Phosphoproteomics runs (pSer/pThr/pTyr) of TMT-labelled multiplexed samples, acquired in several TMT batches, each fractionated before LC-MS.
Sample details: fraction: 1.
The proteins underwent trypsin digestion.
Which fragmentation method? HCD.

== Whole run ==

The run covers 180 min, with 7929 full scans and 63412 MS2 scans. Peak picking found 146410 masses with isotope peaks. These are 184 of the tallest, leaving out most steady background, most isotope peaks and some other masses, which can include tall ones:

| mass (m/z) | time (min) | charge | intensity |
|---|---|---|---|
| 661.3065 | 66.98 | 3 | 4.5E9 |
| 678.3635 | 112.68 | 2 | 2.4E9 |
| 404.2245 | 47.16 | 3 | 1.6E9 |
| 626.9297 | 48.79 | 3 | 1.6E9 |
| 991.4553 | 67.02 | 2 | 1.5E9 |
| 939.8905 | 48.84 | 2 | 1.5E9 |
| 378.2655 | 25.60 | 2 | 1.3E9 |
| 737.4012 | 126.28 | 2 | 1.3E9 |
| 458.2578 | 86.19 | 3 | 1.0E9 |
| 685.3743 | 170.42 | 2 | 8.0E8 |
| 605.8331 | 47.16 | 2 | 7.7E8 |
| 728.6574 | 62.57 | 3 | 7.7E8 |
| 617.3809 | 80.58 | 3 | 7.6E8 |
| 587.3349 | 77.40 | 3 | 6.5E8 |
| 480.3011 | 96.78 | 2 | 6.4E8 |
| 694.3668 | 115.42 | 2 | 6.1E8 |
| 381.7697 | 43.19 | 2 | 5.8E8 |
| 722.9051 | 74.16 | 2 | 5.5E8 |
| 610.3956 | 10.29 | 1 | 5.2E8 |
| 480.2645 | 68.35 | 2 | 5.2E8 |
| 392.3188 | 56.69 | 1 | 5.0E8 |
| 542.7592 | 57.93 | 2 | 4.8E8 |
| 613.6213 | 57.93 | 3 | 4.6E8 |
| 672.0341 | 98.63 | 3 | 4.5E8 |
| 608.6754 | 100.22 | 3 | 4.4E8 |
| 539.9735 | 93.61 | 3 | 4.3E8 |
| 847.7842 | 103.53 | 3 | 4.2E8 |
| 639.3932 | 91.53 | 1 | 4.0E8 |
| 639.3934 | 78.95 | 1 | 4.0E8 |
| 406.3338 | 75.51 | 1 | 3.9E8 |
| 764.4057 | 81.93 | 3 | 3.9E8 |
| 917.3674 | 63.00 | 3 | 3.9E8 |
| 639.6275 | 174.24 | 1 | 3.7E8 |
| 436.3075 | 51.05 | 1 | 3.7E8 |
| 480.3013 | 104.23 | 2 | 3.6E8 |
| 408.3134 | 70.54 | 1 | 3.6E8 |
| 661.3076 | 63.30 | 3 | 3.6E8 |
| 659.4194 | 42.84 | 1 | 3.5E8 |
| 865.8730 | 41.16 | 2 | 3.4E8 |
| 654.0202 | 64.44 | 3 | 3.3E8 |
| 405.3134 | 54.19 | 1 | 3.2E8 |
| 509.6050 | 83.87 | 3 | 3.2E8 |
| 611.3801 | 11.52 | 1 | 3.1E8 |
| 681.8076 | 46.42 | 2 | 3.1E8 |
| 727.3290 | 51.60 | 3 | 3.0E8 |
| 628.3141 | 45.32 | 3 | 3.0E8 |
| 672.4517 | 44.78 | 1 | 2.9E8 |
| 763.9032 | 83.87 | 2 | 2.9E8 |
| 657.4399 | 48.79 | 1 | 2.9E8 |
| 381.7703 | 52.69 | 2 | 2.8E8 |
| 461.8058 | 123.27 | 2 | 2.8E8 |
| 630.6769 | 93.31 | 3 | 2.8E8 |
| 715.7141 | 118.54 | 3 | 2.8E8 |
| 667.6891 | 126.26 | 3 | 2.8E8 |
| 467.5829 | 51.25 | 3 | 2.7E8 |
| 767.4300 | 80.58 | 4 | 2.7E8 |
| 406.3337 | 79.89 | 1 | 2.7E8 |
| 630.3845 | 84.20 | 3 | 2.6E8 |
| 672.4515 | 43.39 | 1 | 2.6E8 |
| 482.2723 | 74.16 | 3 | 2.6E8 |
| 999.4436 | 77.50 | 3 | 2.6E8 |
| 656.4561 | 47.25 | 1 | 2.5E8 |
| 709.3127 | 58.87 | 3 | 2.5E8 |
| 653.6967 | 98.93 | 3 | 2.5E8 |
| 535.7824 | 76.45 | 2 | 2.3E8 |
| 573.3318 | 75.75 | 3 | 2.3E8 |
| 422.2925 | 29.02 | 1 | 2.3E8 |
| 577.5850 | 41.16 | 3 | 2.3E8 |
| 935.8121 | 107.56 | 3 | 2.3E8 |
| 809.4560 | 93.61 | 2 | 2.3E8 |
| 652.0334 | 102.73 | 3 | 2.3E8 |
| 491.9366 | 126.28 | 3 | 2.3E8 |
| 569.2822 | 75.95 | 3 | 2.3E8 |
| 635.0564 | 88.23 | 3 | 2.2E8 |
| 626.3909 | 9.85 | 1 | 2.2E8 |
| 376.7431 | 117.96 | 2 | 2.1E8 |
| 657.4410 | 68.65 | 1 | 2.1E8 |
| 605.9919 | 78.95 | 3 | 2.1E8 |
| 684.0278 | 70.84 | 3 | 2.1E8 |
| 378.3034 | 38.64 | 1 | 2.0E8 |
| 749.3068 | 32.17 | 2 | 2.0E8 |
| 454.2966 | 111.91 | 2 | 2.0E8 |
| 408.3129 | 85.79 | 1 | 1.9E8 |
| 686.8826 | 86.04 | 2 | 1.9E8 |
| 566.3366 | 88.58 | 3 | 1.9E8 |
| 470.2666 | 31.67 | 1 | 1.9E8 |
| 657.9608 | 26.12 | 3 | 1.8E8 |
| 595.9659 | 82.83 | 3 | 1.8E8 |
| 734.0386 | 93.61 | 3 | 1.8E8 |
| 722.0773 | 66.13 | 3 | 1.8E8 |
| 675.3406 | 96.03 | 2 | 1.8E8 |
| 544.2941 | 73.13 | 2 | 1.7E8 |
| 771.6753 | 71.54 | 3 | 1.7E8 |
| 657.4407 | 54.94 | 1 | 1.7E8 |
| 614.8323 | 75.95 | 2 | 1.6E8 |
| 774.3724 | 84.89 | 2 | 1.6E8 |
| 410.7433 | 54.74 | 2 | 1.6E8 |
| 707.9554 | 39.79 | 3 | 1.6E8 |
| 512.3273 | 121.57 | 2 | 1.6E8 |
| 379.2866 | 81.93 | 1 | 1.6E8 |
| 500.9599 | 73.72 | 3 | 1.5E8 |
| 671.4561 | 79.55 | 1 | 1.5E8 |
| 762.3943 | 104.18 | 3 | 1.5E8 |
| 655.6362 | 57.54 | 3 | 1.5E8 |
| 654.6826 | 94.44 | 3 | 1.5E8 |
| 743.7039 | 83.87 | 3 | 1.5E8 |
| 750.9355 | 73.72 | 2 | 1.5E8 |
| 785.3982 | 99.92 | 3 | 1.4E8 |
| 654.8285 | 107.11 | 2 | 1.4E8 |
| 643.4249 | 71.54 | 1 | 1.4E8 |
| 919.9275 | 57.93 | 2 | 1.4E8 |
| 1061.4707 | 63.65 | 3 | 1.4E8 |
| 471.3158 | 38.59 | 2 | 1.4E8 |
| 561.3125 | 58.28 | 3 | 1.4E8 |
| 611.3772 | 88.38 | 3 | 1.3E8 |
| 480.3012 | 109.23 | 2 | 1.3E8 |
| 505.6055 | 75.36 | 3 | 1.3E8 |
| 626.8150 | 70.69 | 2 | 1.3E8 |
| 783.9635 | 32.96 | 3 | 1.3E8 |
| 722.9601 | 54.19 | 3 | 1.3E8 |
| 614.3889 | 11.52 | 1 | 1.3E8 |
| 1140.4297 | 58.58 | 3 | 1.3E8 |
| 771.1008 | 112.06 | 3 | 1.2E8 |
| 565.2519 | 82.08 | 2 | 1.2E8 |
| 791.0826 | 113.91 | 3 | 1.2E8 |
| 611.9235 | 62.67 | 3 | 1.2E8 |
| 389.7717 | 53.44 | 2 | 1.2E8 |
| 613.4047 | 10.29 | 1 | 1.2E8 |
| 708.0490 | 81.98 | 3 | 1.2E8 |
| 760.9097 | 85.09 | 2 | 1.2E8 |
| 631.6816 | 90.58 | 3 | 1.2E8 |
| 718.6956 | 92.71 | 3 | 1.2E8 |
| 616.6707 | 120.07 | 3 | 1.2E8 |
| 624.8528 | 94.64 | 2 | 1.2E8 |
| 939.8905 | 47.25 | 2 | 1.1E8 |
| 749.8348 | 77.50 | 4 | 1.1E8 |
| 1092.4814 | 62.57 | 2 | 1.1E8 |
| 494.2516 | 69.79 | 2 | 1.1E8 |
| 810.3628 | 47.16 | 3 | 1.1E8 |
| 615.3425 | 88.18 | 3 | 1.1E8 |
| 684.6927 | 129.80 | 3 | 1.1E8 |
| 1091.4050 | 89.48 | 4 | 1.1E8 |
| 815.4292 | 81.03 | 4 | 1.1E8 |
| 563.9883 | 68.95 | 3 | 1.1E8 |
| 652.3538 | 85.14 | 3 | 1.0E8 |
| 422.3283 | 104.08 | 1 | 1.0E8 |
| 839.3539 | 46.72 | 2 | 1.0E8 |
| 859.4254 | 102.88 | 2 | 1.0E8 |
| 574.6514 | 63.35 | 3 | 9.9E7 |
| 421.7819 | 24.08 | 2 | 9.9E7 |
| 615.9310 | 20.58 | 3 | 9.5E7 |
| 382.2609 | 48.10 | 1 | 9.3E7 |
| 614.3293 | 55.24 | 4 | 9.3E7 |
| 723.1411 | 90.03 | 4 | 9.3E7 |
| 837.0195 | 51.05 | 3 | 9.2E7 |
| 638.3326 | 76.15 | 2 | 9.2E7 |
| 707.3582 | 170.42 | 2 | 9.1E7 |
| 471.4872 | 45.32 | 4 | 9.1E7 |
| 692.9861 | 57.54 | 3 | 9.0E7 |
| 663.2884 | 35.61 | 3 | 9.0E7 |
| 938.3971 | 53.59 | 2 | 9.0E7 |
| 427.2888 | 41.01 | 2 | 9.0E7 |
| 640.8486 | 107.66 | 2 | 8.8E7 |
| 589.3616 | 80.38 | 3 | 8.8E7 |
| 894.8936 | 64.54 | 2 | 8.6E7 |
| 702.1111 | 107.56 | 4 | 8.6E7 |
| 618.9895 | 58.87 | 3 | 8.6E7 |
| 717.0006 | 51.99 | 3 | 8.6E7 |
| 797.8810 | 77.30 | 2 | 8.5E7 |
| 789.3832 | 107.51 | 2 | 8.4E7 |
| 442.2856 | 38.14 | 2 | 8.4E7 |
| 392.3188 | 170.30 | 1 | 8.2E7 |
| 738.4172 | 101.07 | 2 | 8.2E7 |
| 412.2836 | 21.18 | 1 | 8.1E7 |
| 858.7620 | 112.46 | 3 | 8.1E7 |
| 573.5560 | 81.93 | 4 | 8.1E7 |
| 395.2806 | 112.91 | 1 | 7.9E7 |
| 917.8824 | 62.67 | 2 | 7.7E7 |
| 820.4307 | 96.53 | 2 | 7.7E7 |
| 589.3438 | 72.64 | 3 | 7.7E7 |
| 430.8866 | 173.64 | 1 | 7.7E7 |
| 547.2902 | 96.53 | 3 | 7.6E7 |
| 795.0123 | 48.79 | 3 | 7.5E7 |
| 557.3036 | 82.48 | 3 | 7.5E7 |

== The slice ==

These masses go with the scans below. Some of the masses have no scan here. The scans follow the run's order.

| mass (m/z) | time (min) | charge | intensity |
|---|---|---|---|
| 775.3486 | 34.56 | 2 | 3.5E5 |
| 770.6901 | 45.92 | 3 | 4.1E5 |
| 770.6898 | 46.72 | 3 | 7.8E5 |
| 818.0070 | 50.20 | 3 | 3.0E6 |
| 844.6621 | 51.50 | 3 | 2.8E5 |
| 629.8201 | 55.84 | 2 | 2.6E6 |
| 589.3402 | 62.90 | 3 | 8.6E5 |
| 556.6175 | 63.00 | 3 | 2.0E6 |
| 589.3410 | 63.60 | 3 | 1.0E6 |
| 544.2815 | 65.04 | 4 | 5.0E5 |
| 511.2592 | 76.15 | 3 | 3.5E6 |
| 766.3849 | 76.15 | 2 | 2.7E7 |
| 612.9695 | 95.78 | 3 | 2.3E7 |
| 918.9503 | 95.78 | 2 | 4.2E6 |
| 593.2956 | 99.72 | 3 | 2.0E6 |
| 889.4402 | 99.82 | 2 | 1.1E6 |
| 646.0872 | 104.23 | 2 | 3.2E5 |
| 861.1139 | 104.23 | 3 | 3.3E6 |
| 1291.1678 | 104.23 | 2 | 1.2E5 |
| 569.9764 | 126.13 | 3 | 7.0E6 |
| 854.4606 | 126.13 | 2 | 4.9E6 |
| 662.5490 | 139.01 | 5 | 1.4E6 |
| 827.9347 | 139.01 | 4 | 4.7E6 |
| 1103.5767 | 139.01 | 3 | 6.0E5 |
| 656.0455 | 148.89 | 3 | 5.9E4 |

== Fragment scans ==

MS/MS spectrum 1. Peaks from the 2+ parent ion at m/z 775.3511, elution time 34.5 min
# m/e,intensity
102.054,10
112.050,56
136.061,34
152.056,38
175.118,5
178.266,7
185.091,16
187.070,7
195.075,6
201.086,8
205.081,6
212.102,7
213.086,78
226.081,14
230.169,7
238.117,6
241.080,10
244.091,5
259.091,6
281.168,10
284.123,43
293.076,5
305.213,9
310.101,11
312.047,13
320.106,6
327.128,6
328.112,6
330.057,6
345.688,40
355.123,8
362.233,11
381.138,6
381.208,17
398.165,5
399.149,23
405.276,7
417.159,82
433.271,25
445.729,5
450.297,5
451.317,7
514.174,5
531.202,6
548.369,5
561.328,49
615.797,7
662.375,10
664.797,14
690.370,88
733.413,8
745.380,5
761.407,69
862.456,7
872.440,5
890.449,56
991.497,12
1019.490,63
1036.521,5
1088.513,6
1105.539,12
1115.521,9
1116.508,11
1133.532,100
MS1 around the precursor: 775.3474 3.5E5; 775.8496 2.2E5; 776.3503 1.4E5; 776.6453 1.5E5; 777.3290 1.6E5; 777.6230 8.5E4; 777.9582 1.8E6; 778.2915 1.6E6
Assigned peaks: 205.081 = y2 | 320.106 = y3 | 417.159 = y4 | 531.202 = y5 | 362.233 = b1 | 433.271 = b2 | 561.328 = b3 | 690.370 = b4 | 761.407 = b5 | 890.449 = b6 | 1019.490 = b7 | 1133.532 = b8 | 187.070 = y2-H2O | 399.149 = y4-H2O | 514.174 = y5-NH3 | 872.440 = b6-H2O | 1115.521 = b8-H2O | 1116.508 = b8-NH3 | 405.276 = a2 | 662.375 = a4 | 733.413 = a5 | 862.456 = a6 | 991.497 = a7 | 1105.539 = a8 | 185.091 = PD-CO internal | 201.086 = EA internal | 212.102 = NP internal | 213.086 = PD internal | 226.081 = EN-H2O internal | 241.080 = EE-H2O internal | 244.091 = EN internal | 259.091 = EE internal | 284.123 = PDA internal | 327.128 = NPD internal | 398.165 = NPDA internal | 102.054 = Imm-E | 305.213 = tag ion
First choice: [TMTpro]-GAQEAEENPDAD
Certainty: secure

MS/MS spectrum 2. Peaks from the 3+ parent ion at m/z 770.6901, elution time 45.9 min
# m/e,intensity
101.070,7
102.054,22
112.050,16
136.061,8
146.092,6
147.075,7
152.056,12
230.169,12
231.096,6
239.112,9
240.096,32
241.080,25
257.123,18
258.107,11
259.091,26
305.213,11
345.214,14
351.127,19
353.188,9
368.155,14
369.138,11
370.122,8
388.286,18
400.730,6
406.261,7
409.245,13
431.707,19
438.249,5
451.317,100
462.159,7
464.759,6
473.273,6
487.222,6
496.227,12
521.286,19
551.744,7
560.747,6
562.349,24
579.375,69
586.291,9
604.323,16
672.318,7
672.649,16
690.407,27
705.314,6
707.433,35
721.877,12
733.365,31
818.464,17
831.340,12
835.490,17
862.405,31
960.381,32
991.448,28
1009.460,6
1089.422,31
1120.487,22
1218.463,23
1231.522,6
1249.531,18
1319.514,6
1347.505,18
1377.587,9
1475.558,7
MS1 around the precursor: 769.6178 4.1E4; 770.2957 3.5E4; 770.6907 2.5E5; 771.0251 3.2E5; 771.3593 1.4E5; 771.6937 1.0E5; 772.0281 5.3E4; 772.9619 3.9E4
Assigned peaks: 451.317 = y1 | 579.375 = y2 | 707.433 = y3 | 835.490 = y4 | 406.261 = b1 | 521.286 = b2 | 831.340 = b4 | 960.381 = b5 | 1089.422 = b6 | 1218.463 = b7 | 1347.505 = b8 | 1475.558 = b9 | 562.349 = y2-NH3 | 690.407 = y3-NH3 | 818.464 = y4-NH3 | 604.323 = b3-H3PO4 | 733.365 = b4-H3PO4 | 862.405 = b5-H3PO4 | 991.448 = b6-H3PO4 | 1120.487 = b7-H3PO4 | 1249.531 = b8-H3PO4 | 1377.587 = b9-H3PO4 | 1319.514 = a8 | 231.096 = EE-CO internal | 240.096 = EQ-H2O internal | 241.080 = EE-H2O internal | 257.123 = QQ internal | 258.107 = EQ internal | 259.091 = EE internal | 101.070 = Imm-Q | 102.054 = Imm-E | 305.213 = tag ion
First choice: [TMTpro]-TDT[Phospho]EEEEEQQQQK[TMTpro]
Certainty: secure

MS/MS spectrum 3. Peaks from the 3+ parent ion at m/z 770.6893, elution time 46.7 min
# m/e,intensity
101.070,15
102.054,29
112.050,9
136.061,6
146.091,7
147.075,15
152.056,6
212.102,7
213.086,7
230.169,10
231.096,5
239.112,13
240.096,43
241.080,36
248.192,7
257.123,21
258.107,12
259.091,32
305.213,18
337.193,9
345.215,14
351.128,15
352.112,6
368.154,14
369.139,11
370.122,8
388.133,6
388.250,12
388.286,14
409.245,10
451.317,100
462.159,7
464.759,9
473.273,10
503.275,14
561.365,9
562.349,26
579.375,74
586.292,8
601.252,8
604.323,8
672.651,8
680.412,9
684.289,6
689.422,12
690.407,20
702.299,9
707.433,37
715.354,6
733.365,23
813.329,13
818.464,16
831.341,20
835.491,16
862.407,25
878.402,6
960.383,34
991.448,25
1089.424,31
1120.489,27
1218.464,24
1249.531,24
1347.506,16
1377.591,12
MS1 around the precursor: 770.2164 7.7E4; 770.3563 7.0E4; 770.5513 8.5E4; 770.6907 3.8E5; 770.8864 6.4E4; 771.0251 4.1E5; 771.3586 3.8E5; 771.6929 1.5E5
The same precursor as scan 2. A modification may sit on another residue here, which would move the fragments between the two sites. The peaks in common include that scan's b5, b6, b7, b8, y1, y2, y3 and y4.
Assigned peaks: 451.317 = y1 | 579.375 = y2 | 707.433 = y3 | 835.491 = y4 | 601.252 = b2 | 702.299 = b3 | 831.341 = b4 | 960.383 = b5 | 1089.424 = b6 | 1218.464 = b7 | 1347.506 = b8 | 561.365 = y2-H2O | 562.349 = y2-NH3 | 689.422 = y3-H2O | 690.407 = y3-NH3 | 818.464 = y4-NH3 | 503.275 = b2-H3PO4 | 604.323 = b3-H3PO4 | 684.289 = b3-H2O | 733.365 = b4-H3PO4 | 813.329 = b4-H2O | 862.407 = b5-H3PO4 | 991.448 = b6-H3PO4 | 1120.489 = b7-H3PO4 | 1249.531 = b8-H3PO4 | 1377.591 = b9-H3PO4 | 213.086 = TE-H2O internal | 231.096 = TE internal | 240.096 = EQ-H2O internal | 241.080 = EE-H2O internal | 257.123 = QQ internal | 258.107 = EQ internal | 259.091 = EE internal | 370.122 = EEE-H2O internal | 388.133 = EEE internal | 101.070 = Imm-Q | 102.054 = Imm-E | 305.213 = tag ion
First choice: [TMTpro]-T[Phospho]DTEEEEEQQQQK[TMTpro]
Certainty: secure

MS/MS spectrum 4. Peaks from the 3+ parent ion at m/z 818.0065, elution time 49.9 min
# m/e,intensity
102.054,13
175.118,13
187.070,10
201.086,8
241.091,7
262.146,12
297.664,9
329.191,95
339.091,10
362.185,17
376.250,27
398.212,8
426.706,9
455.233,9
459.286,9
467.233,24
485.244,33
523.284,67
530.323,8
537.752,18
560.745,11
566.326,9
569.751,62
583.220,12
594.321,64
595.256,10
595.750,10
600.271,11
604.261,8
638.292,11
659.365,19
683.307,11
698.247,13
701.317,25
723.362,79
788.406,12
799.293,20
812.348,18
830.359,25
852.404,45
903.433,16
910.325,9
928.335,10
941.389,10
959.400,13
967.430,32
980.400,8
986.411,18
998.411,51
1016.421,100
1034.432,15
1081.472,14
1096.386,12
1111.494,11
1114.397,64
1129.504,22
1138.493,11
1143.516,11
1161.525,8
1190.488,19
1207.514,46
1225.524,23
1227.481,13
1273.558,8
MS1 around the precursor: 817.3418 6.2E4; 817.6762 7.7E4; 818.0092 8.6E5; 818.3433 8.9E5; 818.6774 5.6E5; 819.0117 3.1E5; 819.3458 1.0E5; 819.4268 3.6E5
Assigned peaks: 175.118 = y1 | 329.191 = y3 | 583.220 = y5 | 698.247 = y6 | 799.293 = y7 | 928.335 = y8 | 1114.397 = y10 | 1227.481 = y11 | 376.250 = b1 | 523.284 = b2 | 594.321 = b3 | 723.362 = b4 | 852.404 = b5 | 967.430 = b6 | 1081.472 = b7 | 1138.493 = b8 | 1225.524 = b9 | 398.212 = y4-H3PO4 | 485.244 = y5-H3PO4 | 600.271 = y6-H3PO4 | 701.317 = y7-H3PO4 | 830.359 = y8-H3PO4 | 910.325 = y8-H2O | 959.400 = y9-H3PO4 | 1016.421 = y10-H3PO4 | 1096.386 = y10-H2O | 1129.504 = y11-H3PO4 | 1273.558 = y13-H3PO4 | 459.286 = b2-CH4SO | 530.323 = b3-CH4SO | 659.365 = b4-CH4SO | 788.406 = b5-CH4SO | 903.433 = b6-CH4SO | 1161.525 = b9-CH4SO | 1207.514 = b9-H2O | 566.326 = a3 | 187.070 = GE internal | 201.086 = AE internal | 102.054 = Imm-E
First choice: [TMTpro]-AM[Oxidation]AEEDNGSIGEETDSS[Phospho]PGR
Certainty: secure

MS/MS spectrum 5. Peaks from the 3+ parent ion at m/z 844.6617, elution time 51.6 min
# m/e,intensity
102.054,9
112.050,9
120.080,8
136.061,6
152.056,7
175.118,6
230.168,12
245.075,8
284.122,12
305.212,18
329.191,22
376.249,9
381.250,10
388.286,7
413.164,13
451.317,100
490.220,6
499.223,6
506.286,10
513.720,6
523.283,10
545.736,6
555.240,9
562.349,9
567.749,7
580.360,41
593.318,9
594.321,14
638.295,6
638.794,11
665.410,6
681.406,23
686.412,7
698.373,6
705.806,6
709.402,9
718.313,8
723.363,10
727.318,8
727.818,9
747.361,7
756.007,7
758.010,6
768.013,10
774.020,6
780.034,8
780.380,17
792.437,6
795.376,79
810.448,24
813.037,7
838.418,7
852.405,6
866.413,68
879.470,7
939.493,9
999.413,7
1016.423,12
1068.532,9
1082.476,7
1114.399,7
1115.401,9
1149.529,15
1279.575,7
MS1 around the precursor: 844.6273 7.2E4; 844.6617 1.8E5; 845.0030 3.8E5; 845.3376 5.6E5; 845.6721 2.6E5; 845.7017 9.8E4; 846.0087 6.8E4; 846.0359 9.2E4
Assigned peaks: 175.118 = y1 | 329.191 = y3 | 1114.399 = y10 | 376.249 = b1 | 523.283 = b2 | 594.321 = b3 | 723.363 = b4 | 852.405 = b5 | 1016.423 = y10-H3PO4 | 102.054 = Imm-E | 305.212 = tag ion | 1115.401 = y10 13C
First choice: [TMTpro]-AM[Oxidation]AEEDNGS[Phospho]IGEETDSS[Phospho]PGR
Certainty: uncertain
Alternatives: [TMTpro]-AM[Oxidation]AEEDNGS[Phospho]IGEET[Phospho]DSSPGR - outside chance; [TMTpro]-AM[Oxidation]AEEDNGS[Phospho]IGEETDS[Phospho]SPGR - outside chance

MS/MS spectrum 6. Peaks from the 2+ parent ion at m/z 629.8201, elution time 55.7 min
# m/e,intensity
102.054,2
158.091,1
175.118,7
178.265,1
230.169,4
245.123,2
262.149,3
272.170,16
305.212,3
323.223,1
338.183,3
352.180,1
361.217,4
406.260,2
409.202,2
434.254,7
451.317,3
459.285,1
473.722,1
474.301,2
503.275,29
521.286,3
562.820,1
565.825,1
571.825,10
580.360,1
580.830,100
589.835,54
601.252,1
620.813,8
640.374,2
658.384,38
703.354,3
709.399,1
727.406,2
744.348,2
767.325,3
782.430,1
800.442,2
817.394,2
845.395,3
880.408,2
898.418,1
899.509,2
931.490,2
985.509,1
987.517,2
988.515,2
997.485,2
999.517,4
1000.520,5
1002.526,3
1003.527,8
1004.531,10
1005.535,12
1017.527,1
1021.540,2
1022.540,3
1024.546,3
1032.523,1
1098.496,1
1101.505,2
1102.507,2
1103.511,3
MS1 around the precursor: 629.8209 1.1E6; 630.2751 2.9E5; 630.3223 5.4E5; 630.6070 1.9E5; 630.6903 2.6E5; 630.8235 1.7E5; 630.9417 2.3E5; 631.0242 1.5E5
Assigned peaks: 175.118 = y1 | 262.149 = y2 | 361.217 = y3 | 474.301 = y4 | 658.384 = y6 | 434.254 = b1 | 601.252 = b2 | 898.418 = b5 | 997.485 = b6 | 158.091 = y1-NH3 | 245.123 = y2-NH3 | 640.374 = y6-H2O | 727.406 = y7-H3PO4 | 503.275 = b2-H3PO4 | 767.325 = b4-H2O | 800.442 = b5-H3PO4 | 880.408 = b5-H2O | 899.509 = b6-H3PO4 | 406.260 = a1 | 580.830 = precursor-H3PO4++ | 620.813 = precursor-H2O++ | 102.054 = Imm-E | 305.212 = tag ion
First choice: [TMTpro]-ES[Phospho]PSLVSR
Certainty: secure

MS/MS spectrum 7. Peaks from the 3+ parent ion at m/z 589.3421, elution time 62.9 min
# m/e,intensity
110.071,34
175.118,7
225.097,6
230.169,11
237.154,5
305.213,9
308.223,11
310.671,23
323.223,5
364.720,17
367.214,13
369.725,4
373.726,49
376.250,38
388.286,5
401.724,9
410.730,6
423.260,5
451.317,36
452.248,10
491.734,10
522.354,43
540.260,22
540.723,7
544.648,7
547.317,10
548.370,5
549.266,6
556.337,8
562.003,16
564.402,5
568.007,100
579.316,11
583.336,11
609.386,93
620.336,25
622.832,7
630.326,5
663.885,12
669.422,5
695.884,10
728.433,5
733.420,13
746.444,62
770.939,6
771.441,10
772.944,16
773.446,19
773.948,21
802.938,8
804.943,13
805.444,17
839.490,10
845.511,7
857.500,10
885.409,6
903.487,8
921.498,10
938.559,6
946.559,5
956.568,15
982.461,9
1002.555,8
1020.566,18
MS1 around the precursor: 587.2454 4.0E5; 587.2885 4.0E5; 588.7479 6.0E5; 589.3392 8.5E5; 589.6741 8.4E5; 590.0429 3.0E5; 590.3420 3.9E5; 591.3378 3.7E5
Assigned peaks: 451.317 = y1 | 522.354 = y2 | 609.386 = y3 | 746.444 = y4 | 373.726 = y4++ | 845.511 = y5 | 423.260 = y5++ | 946.559 = y6 | 695.884 = y10++ | 376.250 = b1 | 620.336 = b3 | 733.420 = b4 | 921.498 = b6 | 1020.566 = b7 | 579.316 = b8++ | 622.832 = b9++ | 728.433 = y4-H2O | 364.720 = y4-H2O++ | 663.885 = y10-CH4SO++ | 556.337 = b3-CH4SO | 669.422 = b4-CH4SO | 857.500 = b6-CH4SO | 903.487 = b6-H2O | 956.568 = b7-CH4SO | 1002.555 = b7-H2O | 568.007 = precursor-CH4SO+++ | 583.336 = precursor-H2O+++ | 225.097 = HS internal | 110.071 = Imm-H | 305.213 = tag ion
First choice: [TMTpro]-APM[Oxidation]LSTVHSAK[TMTpro]
Certainty: secure

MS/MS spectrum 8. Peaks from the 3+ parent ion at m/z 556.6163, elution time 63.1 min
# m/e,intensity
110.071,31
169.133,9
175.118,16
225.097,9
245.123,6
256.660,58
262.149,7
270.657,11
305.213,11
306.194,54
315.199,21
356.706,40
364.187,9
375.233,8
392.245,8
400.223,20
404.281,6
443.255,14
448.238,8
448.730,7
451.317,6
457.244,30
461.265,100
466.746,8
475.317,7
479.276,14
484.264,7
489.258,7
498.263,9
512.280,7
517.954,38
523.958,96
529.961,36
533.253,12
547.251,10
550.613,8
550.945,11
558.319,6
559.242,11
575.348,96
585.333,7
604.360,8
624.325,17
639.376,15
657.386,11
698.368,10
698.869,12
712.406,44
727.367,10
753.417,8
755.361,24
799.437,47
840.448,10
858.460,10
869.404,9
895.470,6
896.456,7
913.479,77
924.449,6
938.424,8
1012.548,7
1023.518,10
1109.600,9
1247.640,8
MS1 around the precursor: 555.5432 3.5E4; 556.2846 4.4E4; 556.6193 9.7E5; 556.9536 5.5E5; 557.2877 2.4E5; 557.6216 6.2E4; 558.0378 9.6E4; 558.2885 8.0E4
Assigned peaks: 175.118 = y1 | 262.149 = y2 | 375.233 = y3 | 575.348 = y5 | 712.406 = y6 | 356.706 = y6++ | 799.437 = y7 | 400.223 = y7++ | 913.479 = y8 | 457.244 = y8++ | 1012.548 = y9 | 1109.600 = y10 | 392.245 = b1 | 559.242 = b2 | 755.361 = b4 | 869.404 = b5 | 547.251 = b7++ | 245.123 = y2-NH3 | 895.470 = y8-H2O | 896.456 = y8-NH3 | 448.238 = y8-H2O++ | 448.730 = y8-NH3++ | 461.265 = b2-H3PO4 | 558.319 = b3-H3PO4 | 657.386 = b4-H3PO4 | 858.460 = b6-H3PO4 | 938.424 = b6-H2O | 498.263 = b7-H3PO4++ | 727.367 = a4 | 523.958 = precursor-H3PO4+++ | 550.613 = precursor-H2O+++ | 550.945 = precursor-NH3+++ | 225.097 = SH internal | 110.071 = Imm-H | 305.213 = tag ion
First choice: [TMTpro]-SS[Phospho]PVNSHLSLSR
Certainty: probable

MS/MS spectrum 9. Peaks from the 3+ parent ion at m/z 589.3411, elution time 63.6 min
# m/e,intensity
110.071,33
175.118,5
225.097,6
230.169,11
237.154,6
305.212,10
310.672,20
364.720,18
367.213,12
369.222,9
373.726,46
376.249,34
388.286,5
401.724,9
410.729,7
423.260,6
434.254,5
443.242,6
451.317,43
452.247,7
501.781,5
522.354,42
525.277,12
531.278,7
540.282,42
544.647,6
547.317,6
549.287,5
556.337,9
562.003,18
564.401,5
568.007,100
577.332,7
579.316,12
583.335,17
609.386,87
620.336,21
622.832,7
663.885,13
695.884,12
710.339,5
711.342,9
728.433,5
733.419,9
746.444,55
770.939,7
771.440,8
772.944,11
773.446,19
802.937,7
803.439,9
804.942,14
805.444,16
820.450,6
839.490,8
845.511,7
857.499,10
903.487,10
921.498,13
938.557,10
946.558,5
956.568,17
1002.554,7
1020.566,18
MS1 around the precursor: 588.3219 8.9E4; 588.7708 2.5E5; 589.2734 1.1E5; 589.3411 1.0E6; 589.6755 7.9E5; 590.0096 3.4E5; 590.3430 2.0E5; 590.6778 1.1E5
Same precursor as scan 7. Shared peaks include scan 7's y2, y3, y4, y4++, y5, y5++, y6 and y10++.
Assigned peaks: 451.317 = y1 | 522.354 = y2 | 609.386 = y3 | 746.444 = y4 | 373.726 = y4++ | 845.511 = y5 | 423.260 = y5++ | 946.558 = y6 | 695.884 = y10++ | 376.249 = b1 | 620.336 = b3 | 733.419 = b4 | 820.450 = b5 | 921.498 = b6 | 1020.566 = b7 | 579.316 = b8++ | 622.832 = b9++ | 728.433 = y4-H2O | 364.720 = y4-H2O++ | 663.885 = y10-CH4SO++ | 556.337 = b3-CH4SO | 857.499 = b6-CH4SO | 903.487 = b6-H2O | 956.568 = b7-CH4SO | 1002.554 = b7-H2O | 568.007 = precursor-CH4SO+++ | 583.335 = precursor-H2O+++ | 225.097 = HS internal | 110.071 = Imm-H | 305.212 = tag ion
First choice: [TMTpro]-APM[Oxidation]LSTVHSAK[TMTpro]
Certainty: secure

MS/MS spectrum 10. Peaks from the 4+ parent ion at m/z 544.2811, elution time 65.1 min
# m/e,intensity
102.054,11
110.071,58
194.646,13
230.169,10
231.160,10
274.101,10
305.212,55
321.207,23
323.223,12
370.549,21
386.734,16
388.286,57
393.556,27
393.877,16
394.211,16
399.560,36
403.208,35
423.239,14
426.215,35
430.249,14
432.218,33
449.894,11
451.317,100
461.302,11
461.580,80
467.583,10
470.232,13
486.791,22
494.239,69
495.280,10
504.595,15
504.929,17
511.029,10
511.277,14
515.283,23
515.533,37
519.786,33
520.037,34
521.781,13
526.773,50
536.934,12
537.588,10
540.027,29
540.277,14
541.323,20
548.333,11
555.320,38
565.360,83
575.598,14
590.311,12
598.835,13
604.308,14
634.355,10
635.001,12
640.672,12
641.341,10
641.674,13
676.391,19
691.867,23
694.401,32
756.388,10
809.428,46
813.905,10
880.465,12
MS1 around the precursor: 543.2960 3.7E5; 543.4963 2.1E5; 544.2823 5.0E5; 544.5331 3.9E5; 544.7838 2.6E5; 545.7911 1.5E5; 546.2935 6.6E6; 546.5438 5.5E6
Assigned peaks: 451.317 = y1 | 565.360 = y2 | 694.401 = y3 | 809.428 = y4 | 880.465 = y5 | 231.160 = b1++ | 604.308 = b7++ | 403.208 = b7+++ | 432.218 = b8+++ | 494.239 = b10+++ | 548.333 = y2-NH3 | 676.391 = y3-H2O | 386.734 = b4-H3PO4++ | 430.249 = b5-H3PO4++ | 470.232 = b5-H2O++ | 486.791 = b6-H3PO4++ | 526.773 = b6-H2O++ | 555.320 = b7-H3PO4++ | 598.835 = b8-H3PO4++ | 634.355 = b9-H3PO4++ | 691.867 = b10-H3PO4++ | 756.388 = b11-H3PO4++ | 519.786 = precursor-H3PO4++++ | 540.027 = precursor-NH3++++ | 274.101 = SAD internal | 102.054 = Imm-E | 110.071 = Imm-H | 305.212 = tag ion | 520.037 = precursor-H3PO4++++ 13C | 540.277 = precursor-NH3++++ 13C
First choice: [TMTpro]-RLS[Phospho]ESLHSADENK[TMTpro]
Certainty: favoured
Alternatives: [TMTpro]-RLSES[Phospho]LHSADENK[TMTpro] - outside chance

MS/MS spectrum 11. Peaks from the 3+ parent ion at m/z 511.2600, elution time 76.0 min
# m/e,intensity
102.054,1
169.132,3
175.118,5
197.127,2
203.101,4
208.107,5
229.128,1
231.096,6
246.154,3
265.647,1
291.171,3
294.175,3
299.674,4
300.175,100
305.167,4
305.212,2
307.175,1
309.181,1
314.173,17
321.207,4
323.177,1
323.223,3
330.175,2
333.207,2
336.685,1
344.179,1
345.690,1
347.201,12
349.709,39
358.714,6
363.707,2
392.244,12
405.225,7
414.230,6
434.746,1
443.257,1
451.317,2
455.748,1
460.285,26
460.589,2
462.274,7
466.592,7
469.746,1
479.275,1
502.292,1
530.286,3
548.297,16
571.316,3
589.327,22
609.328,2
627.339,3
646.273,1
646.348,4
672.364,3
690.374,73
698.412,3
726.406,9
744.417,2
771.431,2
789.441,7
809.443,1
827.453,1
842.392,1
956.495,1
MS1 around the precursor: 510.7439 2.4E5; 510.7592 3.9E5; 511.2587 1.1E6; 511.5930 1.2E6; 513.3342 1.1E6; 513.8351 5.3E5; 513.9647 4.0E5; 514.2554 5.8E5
Assigned peaks: 175.118 = y1 | 246.154 = y2 | 347.201 = y3 | 460.285 = y4 | 589.327 = y5 | 690.374 = y6 | 345.690 = y6++ | 789.441 = y7 | 392.244 = b1 | 479.275 = b2 | 646.273 = b3 | 842.392 = b5 | 229.128 = y2-NH3 | 330.175 = y3-NH3 | 443.257 = y4-NH3 | 571.316 = y5-H2O | 672.364 = y6-H2O | 336.685 = y6-H2O++ | 771.431 = y7-H2O | 434.746 = y8-H2O++ | 548.297 = b3-H3PO4 | 744.417 = b5-H3PO4 | 169.132 = PV-CO internal | 197.127 = PV internal | 203.101 = TE-CO internal | 231.096 = TE internal | 344.179 = TEL internal | 102.054 = Imm-E | 305.212 = tag ion
First choice: [TMTpro]-SSS[Phospho]PVTELTAR
Certainty: secure

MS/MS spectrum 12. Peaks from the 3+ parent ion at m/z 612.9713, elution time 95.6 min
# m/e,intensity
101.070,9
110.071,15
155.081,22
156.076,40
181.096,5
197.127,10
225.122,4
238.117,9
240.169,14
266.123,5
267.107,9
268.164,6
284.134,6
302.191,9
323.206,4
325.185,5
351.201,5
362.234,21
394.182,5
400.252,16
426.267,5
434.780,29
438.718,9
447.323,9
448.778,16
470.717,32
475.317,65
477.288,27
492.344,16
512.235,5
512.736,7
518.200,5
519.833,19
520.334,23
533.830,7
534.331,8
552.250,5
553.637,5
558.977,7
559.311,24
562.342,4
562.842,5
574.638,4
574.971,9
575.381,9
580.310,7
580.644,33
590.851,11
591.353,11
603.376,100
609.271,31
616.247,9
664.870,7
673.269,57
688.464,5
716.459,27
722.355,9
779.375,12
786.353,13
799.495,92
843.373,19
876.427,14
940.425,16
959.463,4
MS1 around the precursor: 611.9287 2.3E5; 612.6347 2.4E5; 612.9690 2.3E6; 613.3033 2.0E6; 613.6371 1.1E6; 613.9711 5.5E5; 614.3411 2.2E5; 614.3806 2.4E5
Assigned peaks: 156.076 = y1 | 284.134 = y2 | 616.247 = y5 | 673.269 = y6 | 786.353 = y7 | 843.373 = y8 | 940.425 = y9 | 470.717 = y9++ | 362.234 = b1 | 475.317 = b2 | 603.376 = b3 | 716.459 = b4 | 266.123 = y2-H2O | 267.107 = y2-NH3 | 394.182 = y3-H2O | 552.250 = y5-CH4SO | 609.271 = y6-CH4SO | 722.355 = y7-CH4SO | 779.375 = y8-CH4SO | 876.427 = y9-CH4SO | 438.718 = y9-CH4SO++ | 512.235 = y10-H3PO4++ | 799.495 = b5-H3PO4 | 447.323 = a2 | 575.381 = a3 | 688.464 = a4 | 580.310 = precursor-H3PO4+++ | 155.081 = PG internal | 268.164 = PGI internal | 325.185 = PGIG internal | 101.070 = Imm-Q | 110.071 = Imm-H
First choice: [TMTpro]-GLQLT[Phospho]PGIGGM[Oxidation]QQH
Certainty: secure

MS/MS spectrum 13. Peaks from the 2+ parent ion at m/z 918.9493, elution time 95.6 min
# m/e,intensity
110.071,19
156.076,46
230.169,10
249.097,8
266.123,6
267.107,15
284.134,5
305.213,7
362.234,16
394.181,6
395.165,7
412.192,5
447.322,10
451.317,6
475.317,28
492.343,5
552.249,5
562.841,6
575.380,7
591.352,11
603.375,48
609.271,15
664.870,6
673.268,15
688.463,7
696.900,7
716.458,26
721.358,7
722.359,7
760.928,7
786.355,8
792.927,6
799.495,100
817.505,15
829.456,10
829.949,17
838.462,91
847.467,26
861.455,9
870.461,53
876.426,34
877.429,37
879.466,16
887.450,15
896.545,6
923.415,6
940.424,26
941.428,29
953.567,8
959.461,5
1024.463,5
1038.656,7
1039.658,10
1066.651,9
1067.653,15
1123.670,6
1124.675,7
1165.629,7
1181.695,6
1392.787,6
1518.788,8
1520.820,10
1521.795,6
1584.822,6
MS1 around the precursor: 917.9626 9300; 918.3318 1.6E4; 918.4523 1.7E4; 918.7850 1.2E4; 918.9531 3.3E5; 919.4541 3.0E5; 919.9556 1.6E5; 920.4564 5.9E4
The same neutral mass as scan 12, at another charge and at about the same time. The peaks in common include scan 12's b2, b3, b4, y1, y2, y6, y7 and y9.
Assigned peaks: 156.076 = y1 | 284.134 = y2 | 412.192 = y3 | 673.268 = y6 | 786.355 = y7 | 940.424 = y9 | 362.234 = b1 | 475.317 = b2 | 603.375 = b3 | 716.458 = b4 | 266.123 = y2-H2O | 267.107 = y2-NH3 | 394.181 = y3-H2O | 395.165 = y3-NH3 | 552.249 = y5-CH4SO | 609.271 = y6-CH4SO | 722.359 = y7-CH4SO | 876.426 = y9-CH4SO | 799.495 = b5-H3PO4 | 879.466 = b5-H2O | 896.545 = b6-H3PO4 | 953.567 = b7-H3PO4 | 1066.651 = b8-H3PO4 | 1123.670 = b9-H3PO4 | 447.322 = a2 | 575.380 = a3 | 688.463 = a4 | 110.071 = Imm-H | 305.213 = tag ion | 877.429 = y9-CH4SO 13C | 941.428 = y9 13C | 1124.675 = b9-H3PO4 13C
First choice: [TMTpro]-GLQLT[Phospho]PGIGGM[Oxidation]QQH
Certainty: secure

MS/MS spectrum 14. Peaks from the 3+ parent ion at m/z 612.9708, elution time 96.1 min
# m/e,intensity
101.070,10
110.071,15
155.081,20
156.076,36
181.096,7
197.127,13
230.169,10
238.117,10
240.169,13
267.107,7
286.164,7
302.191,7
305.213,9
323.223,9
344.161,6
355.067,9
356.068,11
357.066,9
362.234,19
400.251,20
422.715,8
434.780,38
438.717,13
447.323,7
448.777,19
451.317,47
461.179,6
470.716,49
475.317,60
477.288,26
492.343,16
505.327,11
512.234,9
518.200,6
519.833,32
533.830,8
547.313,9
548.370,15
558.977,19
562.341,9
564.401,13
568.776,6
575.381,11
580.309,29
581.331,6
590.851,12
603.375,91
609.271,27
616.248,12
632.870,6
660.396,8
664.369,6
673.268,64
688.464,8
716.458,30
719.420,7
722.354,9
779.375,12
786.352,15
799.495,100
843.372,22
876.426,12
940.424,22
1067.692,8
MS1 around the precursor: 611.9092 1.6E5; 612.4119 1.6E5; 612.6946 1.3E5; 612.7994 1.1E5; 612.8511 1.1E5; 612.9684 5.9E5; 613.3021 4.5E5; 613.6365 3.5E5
Same precursor as scan 12. Recurring here: scan 12's b4, y1, y5, y6, y7, y8, y9 and y9++.
Assigned peaks: 156.076 = y1 | 616.248 = y5 | 673.268 = y6 | 786.352 = y7 | 843.372 = y8 | 940.424 = y9 | 470.716 = y9++ | 362.234 = b1 | 475.317 = b2 | 603.375 = b3 | 716.458 = b4 | 267.107 = y2-NH3 | 609.271 = y6-CH4SO | 722.354 = y7-CH4SO | 779.375 = y8-CH4SO | 876.426 = y9-CH4SO | 438.717 = y9-CH4SO++ | 512.234 = y10-H3PO4++ | 568.776 = y11-H3PO4++ | 799.495 = b5-H3PO4 | 447.323 = a2 | 575.381 = a3 | 688.464 = a4 | 580.309 = precursor-H3PO4+++ | 155.081 = PG internal | 461.179 = GM[Oxidation]QQ internal | 101.070 = Imm-Q | 110.071 = Imm-H | 305.213 = tag ion
First choice: [TMTpro]-GLQLT[Phospho]PGIGGM[Oxidation]QQH
Certainty: secure

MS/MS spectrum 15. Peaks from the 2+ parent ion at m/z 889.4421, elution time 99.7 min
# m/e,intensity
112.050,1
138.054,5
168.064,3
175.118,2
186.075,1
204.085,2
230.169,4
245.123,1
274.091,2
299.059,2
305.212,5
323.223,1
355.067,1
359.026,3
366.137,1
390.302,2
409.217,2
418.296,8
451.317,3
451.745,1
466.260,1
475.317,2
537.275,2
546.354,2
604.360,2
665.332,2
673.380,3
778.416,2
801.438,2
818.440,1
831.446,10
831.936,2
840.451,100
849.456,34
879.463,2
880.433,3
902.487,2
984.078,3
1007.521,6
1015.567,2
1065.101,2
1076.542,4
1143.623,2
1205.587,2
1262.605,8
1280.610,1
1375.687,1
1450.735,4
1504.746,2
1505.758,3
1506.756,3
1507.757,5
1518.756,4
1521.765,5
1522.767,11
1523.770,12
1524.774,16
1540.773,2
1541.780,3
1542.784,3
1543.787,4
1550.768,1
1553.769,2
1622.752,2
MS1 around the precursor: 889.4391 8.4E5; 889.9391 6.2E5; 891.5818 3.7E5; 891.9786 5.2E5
Assigned peaks: 175.118 = y1 | 409.217 = y3 | 537.275 = y4 | 665.332 = y5 | 778.416 = y6 | 879.463 = y7 | 1007.521 = y8 | 418.296 = b1 | 475.317 = b2 | 604.360 = b3 | 245.123 = y2-NH3 | 1076.542 = y9-H3PO4 | 1205.587 = y10-H3PO4 | 1262.605 = y11-H3PO4 | 673.380 = b4-H3PO4 | 801.438 = b5-H3PO4 | 902.487 = b6-H3PO4 | 1015.567 = b7-H3PO4 | 1143.623 = b8-H3PO4 | 390.302 = a1 | 840.451 = precursor-H3PO4++ | 880.433 = precursor-H2O++ | 305.212 = tag ion
First choice: [TMTpro]-LGES[Phospho]QTLQQFSR
Certainty: secure

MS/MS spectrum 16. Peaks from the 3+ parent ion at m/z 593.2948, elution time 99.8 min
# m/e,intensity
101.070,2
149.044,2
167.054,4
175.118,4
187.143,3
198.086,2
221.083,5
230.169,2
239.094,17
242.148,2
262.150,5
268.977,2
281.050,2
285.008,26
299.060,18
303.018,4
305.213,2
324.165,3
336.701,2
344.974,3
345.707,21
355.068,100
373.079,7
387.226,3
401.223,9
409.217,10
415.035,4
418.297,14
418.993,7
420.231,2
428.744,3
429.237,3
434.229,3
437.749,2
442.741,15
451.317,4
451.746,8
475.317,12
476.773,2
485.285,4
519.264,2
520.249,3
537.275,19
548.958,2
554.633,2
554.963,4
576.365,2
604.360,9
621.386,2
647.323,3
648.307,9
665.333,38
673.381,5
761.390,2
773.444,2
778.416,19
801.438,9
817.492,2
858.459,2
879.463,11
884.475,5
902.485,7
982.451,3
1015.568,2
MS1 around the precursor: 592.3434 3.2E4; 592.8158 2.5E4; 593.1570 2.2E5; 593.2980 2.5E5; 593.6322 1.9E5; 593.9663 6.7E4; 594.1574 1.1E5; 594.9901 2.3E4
Same neutral mass as scan 15, at another charge and at about the same time. Recurring here: scan 15's b2, b3, y1, y3, y4, y5, y6 and y7.
Assigned peaks: 175.118 = y1 | 262.150 = y2 | 409.217 = y3 | 537.275 = y4 | 665.333 = y5 | 778.416 = y6 | 879.463 = y7 | 418.297 = b1 | 475.317 = b2 | 604.360 = b3 | 519.264 = y4-H2O | 520.249 = y4-NH3 | 647.323 = y5-H2O | 648.307 = y5-NH3 | 324.165 = y5-H2O++ | 761.390 = y6-NH3 | 673.381 = b4-H3PO4 | 801.438 = b5-H3PO4 | 902.485 = b6-H3PO4 | 982.451 = b6-H2O | 1015.568 = b7-H3PO4 | 576.365 = a3 | 101.070 = Imm-Q | 305.213 = tag ion
First choice: [TMTpro]-LGES[Phospho]QTLQQFSR
Certainty: secure

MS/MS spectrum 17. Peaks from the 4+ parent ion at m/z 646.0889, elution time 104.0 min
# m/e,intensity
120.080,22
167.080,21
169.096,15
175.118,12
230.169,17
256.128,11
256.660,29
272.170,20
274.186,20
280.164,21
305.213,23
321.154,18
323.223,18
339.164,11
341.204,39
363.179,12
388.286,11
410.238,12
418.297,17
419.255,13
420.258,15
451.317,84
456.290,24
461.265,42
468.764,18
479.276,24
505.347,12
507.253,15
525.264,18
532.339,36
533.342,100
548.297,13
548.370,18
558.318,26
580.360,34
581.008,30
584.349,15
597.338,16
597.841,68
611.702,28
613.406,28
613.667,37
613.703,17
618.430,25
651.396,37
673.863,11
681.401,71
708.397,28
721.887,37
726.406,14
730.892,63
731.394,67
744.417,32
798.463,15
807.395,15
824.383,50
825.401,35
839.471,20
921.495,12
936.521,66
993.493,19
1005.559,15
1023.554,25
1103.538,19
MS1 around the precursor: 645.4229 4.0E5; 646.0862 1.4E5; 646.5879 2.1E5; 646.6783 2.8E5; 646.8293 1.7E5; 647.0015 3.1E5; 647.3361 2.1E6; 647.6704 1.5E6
Assigned peaks: 175.118 = y1 | 272.170 = y2 | 456.290 = y4 | 584.349 = y5 | 681.401 = y6 | 341.204 = y6++ | 839.471 = y8 | 936.521 = y9 | 468.764 = y9++ | 1023.554 = y10 | 730.892 = y15++ | 824.383 = b5 | 721.887 = y15-H2O++ | 461.265 = b2-H3PO4 | 558.318 = b3-H3PO4 | 726.406 = b5-H3PO4 | 1103.538 = b8-H2O | 256.128 = APS internal | 339.164 = PPGS internal | 410.238 = PQAL internal | 525.264 = PPGSVS internal | 305.213 = tag ion | 731.394 = y15++ 13C
First choice: [TMTpro]-SS[Phospho]PPAPSLPPGSVSPGTPQALPR
Certainty: favoured
Alternatives: [TMTpro]-SSPPAPS[Phospho]LPPGSVSPGTPQALPR - outside chance; [TMTpro]-S[Phospho]SPPAPSLPPGSVSPGTPQALPR - outside chance

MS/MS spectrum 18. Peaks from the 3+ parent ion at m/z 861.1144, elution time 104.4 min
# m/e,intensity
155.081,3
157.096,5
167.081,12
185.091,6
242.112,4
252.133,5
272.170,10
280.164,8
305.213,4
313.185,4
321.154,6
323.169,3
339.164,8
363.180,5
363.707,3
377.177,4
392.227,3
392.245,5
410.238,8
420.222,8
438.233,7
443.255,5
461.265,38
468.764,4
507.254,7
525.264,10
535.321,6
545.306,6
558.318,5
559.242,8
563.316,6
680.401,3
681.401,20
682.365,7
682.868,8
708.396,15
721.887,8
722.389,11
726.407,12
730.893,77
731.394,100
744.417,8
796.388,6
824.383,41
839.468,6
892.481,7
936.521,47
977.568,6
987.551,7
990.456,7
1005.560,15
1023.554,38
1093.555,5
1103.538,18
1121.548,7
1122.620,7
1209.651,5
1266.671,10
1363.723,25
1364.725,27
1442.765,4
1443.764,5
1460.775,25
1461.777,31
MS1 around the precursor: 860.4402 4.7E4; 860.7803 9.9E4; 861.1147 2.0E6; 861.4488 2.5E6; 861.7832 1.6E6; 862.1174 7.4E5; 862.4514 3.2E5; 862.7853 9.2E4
Assigned peaks: 272.170 = y2 | 681.401 = y6 | 839.468 = y8 | 936.521 = y9 | 468.764 = y9++ | 1023.554 = y10 | 1122.620 = y11 | 1209.651 = y12 | 1266.671 = y13 | 1363.723 = y14 | 682.365 = y14++ | 1460.775 = y15 | 730.893 = y15++ | 392.245 = b1 | 559.242 = b2 | 824.383 = b5 | 1121.548 = b8 | 1442.765 = y15-H2O | 1443.764 = y15-NH3 | 721.887 = y15-H2O++ | 461.265 = b2-H3PO4 | 558.318 = b3-H3PO4 | 726.407 = b5-H3PO4 | 990.456 = b7-H2O | 1103.538 = b8-H2O | 796.388 = a5 | 1093.555 = a8 | 155.081 = PG internal | 157.096 = PS-CO internal | 167.081 = PS-H2O internal | 185.091 = PS internal | 242.112 = PGS internal | 252.133 = PPG internal | 313.185 = QAL internal | 339.164 = PPGS internal | 410.238 = PQAL internal | 438.233 = PPGSV internal | 525.264 = PPGSVS internal | 563.316 = PPAPSL internal | 305.213 = tag ion | 682.868 = y14++ 13C | 722.389 = y15-H2O++ 13C | 731.394 = y15++ 13C | 1364.725 = y14 13C | 1461.777 = y15 13C
First choice: [TMTpro]-SS[Phospho]PPAPSLPPGSVSPGTPQALPR
Certainty: secure

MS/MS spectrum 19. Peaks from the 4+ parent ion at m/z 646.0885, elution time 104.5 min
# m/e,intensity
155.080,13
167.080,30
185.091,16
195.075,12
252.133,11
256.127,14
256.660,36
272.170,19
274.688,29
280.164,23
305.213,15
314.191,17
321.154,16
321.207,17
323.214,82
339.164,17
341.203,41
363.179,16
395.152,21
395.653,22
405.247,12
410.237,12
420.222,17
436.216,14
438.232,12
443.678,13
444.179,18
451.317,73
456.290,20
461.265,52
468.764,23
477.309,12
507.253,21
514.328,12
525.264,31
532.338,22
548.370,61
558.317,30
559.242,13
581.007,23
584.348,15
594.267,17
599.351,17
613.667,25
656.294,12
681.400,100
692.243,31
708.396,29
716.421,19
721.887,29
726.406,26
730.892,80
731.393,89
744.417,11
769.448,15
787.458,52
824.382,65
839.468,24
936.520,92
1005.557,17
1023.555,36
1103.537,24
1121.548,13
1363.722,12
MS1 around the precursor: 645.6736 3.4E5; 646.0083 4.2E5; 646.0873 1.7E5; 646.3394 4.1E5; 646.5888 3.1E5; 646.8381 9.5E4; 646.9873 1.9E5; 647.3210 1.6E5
The same neutral mass as scan 18, at another charge and at about the same time. Shared peaks include scan 18's y2, y6, y8, y9, y9++, y10, y14 and y15++.
Assigned peaks: 272.170 = y2 | 456.290 = y4 | 584.348 = y5 | 681.400 = y6 | 341.203 = y6++ | 839.468 = y8 | 936.520 = y9 | 468.764 = y9++ | 1023.555 = y10 | 1363.722 = y14 | 730.892 = y15++ | 559.242 = b2 | 656.294 = b3 | 824.382 = b5 | 1121.548 = b8 | 721.887 = y15-H2O++ | 461.265 = b2-H3PO4 | 558.317 = b3-H3PO4 | 726.406 = b5-H3PO4 | 1103.537 = b8-H2O | 155.080 = PG internal | 167.080 = PS-H2O internal | 185.091 = PS internal | 252.133 = PPG internal | 256.127 = APS internal | 339.164 = PPGS internal | 410.237 = PQAL internal | 438.232 = PPGSV internal | 525.264 = PPGSVS internal | 305.213 = tag ion | 731.393 = y15++ 13C
First choice: [TMTpro]-SS[Phospho]PPAPSLPPGSVSPGTPQALPR
Certainty: favoured
Alternatives: [TMTpro]-S[Phospho]SPPAPSLPPGSVSPGTPQALPR - outside chance

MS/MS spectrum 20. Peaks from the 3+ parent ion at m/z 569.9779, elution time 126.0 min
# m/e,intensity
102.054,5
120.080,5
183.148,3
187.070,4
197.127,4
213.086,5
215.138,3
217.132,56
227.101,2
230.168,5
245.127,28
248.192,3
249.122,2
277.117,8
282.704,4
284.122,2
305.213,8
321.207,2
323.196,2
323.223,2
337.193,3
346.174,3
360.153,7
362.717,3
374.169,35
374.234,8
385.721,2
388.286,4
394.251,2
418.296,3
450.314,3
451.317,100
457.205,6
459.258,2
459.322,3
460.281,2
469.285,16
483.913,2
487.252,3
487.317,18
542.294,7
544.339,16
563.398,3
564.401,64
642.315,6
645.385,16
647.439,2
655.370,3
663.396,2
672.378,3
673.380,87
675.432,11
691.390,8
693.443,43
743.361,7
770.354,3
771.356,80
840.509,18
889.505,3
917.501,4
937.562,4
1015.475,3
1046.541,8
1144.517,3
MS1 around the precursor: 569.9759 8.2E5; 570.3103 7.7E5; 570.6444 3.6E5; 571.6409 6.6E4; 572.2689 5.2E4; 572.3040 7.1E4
Assigned peaks: 451.317 = y1 | 564.401 = y2 | 282.704 = y2++ | 693.443 = y3 | 840.509 = y4 | 937.562 = y5 | 469.285 = y5++ | 642.315 = b3 | 771.356 = b4 | 1015.475 = b6 | 1144.517 = b7 | 675.432 = y3-H2O | 460.281 = y5-H2O++ | 487.317 = b2-H3PO4 | 544.339 = b3-H3PO4 | 673.380 = b4-H3PO4 | 917.501 = b6-H3PO4 | 1046.541 = b7-H3PO4 | 743.361 = a4 | 187.070 = GE internal | 217.132 = PF-CO internal | 227.101 = EP internal | 245.127 = PF internal | 249.122 = FE-CO internal | 277.117 = FE internal | 284.122 = GEP internal | 374.169 = EPF internal | 487.252 = PFEI internal | 102.054 = Imm-E | 120.080 = Imm-F | 305.213 = tag ion
First choice: [TMTpro]-S[Phospho]LGEPFEIK[TMTpro]
Certainty: secure

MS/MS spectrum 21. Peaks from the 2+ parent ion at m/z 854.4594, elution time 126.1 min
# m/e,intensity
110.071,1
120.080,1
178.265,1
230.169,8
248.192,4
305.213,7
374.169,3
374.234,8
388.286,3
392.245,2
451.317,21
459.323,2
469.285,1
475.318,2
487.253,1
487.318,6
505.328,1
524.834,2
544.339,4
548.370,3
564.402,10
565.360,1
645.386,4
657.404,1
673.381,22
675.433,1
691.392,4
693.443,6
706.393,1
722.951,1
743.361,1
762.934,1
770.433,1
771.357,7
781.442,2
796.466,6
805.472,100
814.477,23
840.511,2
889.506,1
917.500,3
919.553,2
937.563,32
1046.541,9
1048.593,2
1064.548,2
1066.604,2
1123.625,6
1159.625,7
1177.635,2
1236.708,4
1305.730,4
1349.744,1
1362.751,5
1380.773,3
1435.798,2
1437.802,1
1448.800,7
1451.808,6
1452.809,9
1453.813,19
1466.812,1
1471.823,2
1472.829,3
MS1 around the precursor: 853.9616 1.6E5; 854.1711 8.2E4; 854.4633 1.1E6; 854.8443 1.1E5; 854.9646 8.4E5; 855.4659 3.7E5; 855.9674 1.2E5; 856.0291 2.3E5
The same neutral mass as scan 20, at another charge and at about the same time. The peaks in common include scan 20's b4, y1, y2, y3, y4, y5 and y5++.
Assigned peaks: 451.317 = y1 | 564.402 = y2 | 693.443 = y3 | 840.511 = y4 | 937.563 = y5 | 469.285 = y5++ | 1066.604 = y6 | 1123.625 = y7 | 1236.708 = y8 | 771.357 = b4 | 675.433 = y3-H2O | 919.553 = y5-H2O | 1048.593 = y6-H2O | 487.318 = b2-H3PO4 | 544.339 = b3-H3PO4 | 673.381 = b4-H3PO4 | 770.433 = b5-H3PO4 | 917.500 = b6-H3PO4 | 1046.541 = b7-H3PO4 | 1159.625 = b8-H3PO4 | 743.361 = a4 | 805.472 = precursor-H3PO4++ | 374.169 = EPF internal | 487.253 = PFEI internal | 120.080 = Imm-F | 305.213 = tag ion
First choice: [TMTpro]-S[Phospho]LGEPFEIK[TMTpro]
Certainty: probable

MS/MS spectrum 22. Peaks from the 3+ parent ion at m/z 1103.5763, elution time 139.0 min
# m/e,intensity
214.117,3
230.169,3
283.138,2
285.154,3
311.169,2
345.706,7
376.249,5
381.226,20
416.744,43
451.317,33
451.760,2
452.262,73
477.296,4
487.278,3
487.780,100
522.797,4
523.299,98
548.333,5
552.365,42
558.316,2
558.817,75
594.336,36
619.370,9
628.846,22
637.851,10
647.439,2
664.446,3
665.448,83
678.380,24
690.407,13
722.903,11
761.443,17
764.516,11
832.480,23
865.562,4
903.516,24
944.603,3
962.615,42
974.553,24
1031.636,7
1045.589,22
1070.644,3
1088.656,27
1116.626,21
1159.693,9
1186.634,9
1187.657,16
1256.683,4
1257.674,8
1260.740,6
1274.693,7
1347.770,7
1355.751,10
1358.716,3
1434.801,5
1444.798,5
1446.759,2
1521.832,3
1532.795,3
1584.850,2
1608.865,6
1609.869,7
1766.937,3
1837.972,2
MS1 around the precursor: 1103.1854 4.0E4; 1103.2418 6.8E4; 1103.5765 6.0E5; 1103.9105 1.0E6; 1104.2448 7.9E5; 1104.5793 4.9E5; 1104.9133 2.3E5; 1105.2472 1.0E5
Assigned peaks: 451.317 = y1 | 552.365 = y2 | 665.448 = y3 | 764.516 = y4 | 865.562 = y5 | 962.615 = y6 | 1186.634 = y8 | 1257.674 = y9 | 1358.716 = y10 | 376.249 = b1 | 477.296 = b2 | 548.333 = b3 | 619.370 = b4 | 690.407 = b5 | 761.443 = b6 | 832.480 = b7 | 903.516 = b8 | 974.553 = b9 | 1045.589 = b10 | 1116.626 = b11 | 1187.657 = b12 | 1274.693 = b13 | 1444.798 = b15 | 647.439 = y3-H2O | 944.603 = y6-H2O | 1031.636 = y7-H3PO4 | 1088.656 = y8-H3PO4 | 1159.693 = y9-H3PO4 | 1260.740 = y10-H3PO4 | 1347.770 = y11-H3PO4 | 1434.801 = y12-H3PO4 | 1521.832 = y13-H3PO4 | 1608.865 = y14-H3PO4 | 1766.937 = y16-H3PO4 | 1837.972 = y17-H3PO4 | 1256.683 = b13-H2O | 1355.751 = b14-H2O | 1584.850 = b17-H2O | 214.117 = AAA internal | 285.154 = AAAA internal | 1609.869 = y14-H3PO4 13C
First choice: [TMTpro]-ATAAAAAAAAAASVASASSSSTAGS[Phospho]PTVLTK[TMTpro]
Certainty: secure

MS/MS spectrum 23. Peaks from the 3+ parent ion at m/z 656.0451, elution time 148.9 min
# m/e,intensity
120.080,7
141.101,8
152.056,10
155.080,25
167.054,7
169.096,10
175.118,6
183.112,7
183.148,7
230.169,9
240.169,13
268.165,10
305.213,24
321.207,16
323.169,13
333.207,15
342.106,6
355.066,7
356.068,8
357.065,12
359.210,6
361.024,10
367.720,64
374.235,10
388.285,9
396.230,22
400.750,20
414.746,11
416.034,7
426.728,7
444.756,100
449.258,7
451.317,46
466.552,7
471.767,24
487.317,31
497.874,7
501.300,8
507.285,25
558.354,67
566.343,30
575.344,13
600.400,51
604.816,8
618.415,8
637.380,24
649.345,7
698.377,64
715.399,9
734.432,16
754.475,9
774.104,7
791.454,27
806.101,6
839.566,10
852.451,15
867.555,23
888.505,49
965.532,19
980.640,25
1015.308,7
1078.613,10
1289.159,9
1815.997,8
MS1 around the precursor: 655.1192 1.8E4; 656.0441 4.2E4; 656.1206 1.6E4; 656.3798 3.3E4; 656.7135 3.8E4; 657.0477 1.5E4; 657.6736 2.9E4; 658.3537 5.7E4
Assigned peaks: 451.317 = y1 | 566.343 = y2 | 637.380 = y3 | 734.432 = y4 | 367.720 = y4++ | 791.454 = y5 | 396.230 = y5++ | 888.505 = y6 | 444.756 = y6++ | 501.300 = y7++ | 698.377 = b3 | 852.451 = b5 | 965.532 = b6 | 1078.613 = b7 | 359.210 = y4-NH3++ | 487.317 = b2-H3PO4 | 600.400 = b3-H3PO4 | 754.475 = b5-H3PO4 | 867.555 = b6-H3PO4 | 980.640 = b7-H3PO4 | 141.101 = PA-CO internal | 155.080 = PG internal | 169.096 = PA internal | 268.165 = LPG internal | 323.169 = PGPA internal | 305.213 = tag ion
First choice: [TMTpro]-S[Phospho]LLPGLLPGPADK[TMTpro]
Certainty: secure

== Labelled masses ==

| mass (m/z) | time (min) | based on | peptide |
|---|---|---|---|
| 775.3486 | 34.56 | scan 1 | [TMTpro]-GAQEAEENPDAD |
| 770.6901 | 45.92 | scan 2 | [TMTpro]-TDT[Phospho]EEEEEQQQQK[TMTpro] |
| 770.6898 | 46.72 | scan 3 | [TMTpro]-T[Phospho]DTEEEEEQQQQK[TMTpro] |
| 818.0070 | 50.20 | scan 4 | [TMTpro]-AM[Oxidation]AEEDNGSIGEETDSS[Phospho]PGR |
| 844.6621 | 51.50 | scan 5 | [TMTpro]-AM[Oxidation]AEEDNGS[Phospho]IGEETDSS[Phospho]PGR (only a guess) |
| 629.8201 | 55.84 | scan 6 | [TMTpro]-ES[Phospho]PSLVSR |
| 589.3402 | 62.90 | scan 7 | [TMTpro]-APM[Oxidation]LSTVHSAK[TMTpro] |
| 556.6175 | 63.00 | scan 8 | [TMTpro]-SS[Phospho]PVNSHLSLSR |
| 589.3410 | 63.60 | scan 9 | [TMTpro]-APM[Oxidation]LSTVHSAK[TMTpro] |
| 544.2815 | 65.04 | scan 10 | [TMTpro]-RLS[Phospho]ESLHSADENK[TMTpro] (site uncertain) |
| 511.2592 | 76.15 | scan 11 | [TMTpro]-SSS[Phospho]PVTELTAR |
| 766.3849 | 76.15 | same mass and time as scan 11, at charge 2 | [TMTpro]-SSS[Phospho]PVTELTAR |
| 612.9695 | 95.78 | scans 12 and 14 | [TMTpro]-GLQLT[Phospho]PGIGGM[Oxidation]QQH |
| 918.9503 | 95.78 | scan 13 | [TMTpro]-GLQLT[Phospho]PGIGGM[Oxidation]QQH |
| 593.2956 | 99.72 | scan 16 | [TMTpro]-LGES[Phospho]QTLQQFSR |
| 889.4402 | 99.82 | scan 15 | [TMTpro]-LGES[Phospho]QTLQQFSR |
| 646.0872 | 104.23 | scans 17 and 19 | [TMTpro]-SS[Phospho]PPAPSLPPGSVSPGTPQALPR (site uncertain) |
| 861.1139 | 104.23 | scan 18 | [TMTpro]-SS[Phospho]PPAPSLPPGSVSPGTPQALPR |
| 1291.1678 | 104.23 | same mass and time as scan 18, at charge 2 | [TMTpro]-SS[Phospho]PPAPSLPPGSVSPGTPQALPR |
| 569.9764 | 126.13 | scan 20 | [TMTpro]-S[Phospho]LGEPFEIK[TMTpro] |
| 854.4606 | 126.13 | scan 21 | [TMTpro]-S[Phospho]LGEPFEIK[TMTpro] |
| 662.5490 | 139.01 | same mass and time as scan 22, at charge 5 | [TMTpro]-ATAAAAAAAAAASVASASSSSTAGS[Phospho]PTVLTK[TMTpro] |
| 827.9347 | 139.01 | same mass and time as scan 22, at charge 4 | [TMTpro]-ATAAAAAAAAAASVASASSSSTAGS[Phospho]PTVLTK[TMTpro] |
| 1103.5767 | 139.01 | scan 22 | [TMTpro]-ATAAAAAAAAAASVASASSSSTAGS[Phospho]PTVLTK[TMTpro] |
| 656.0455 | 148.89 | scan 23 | [TMTpro]-S[Phospho]LLPGLLPGPADK[TMTpro] |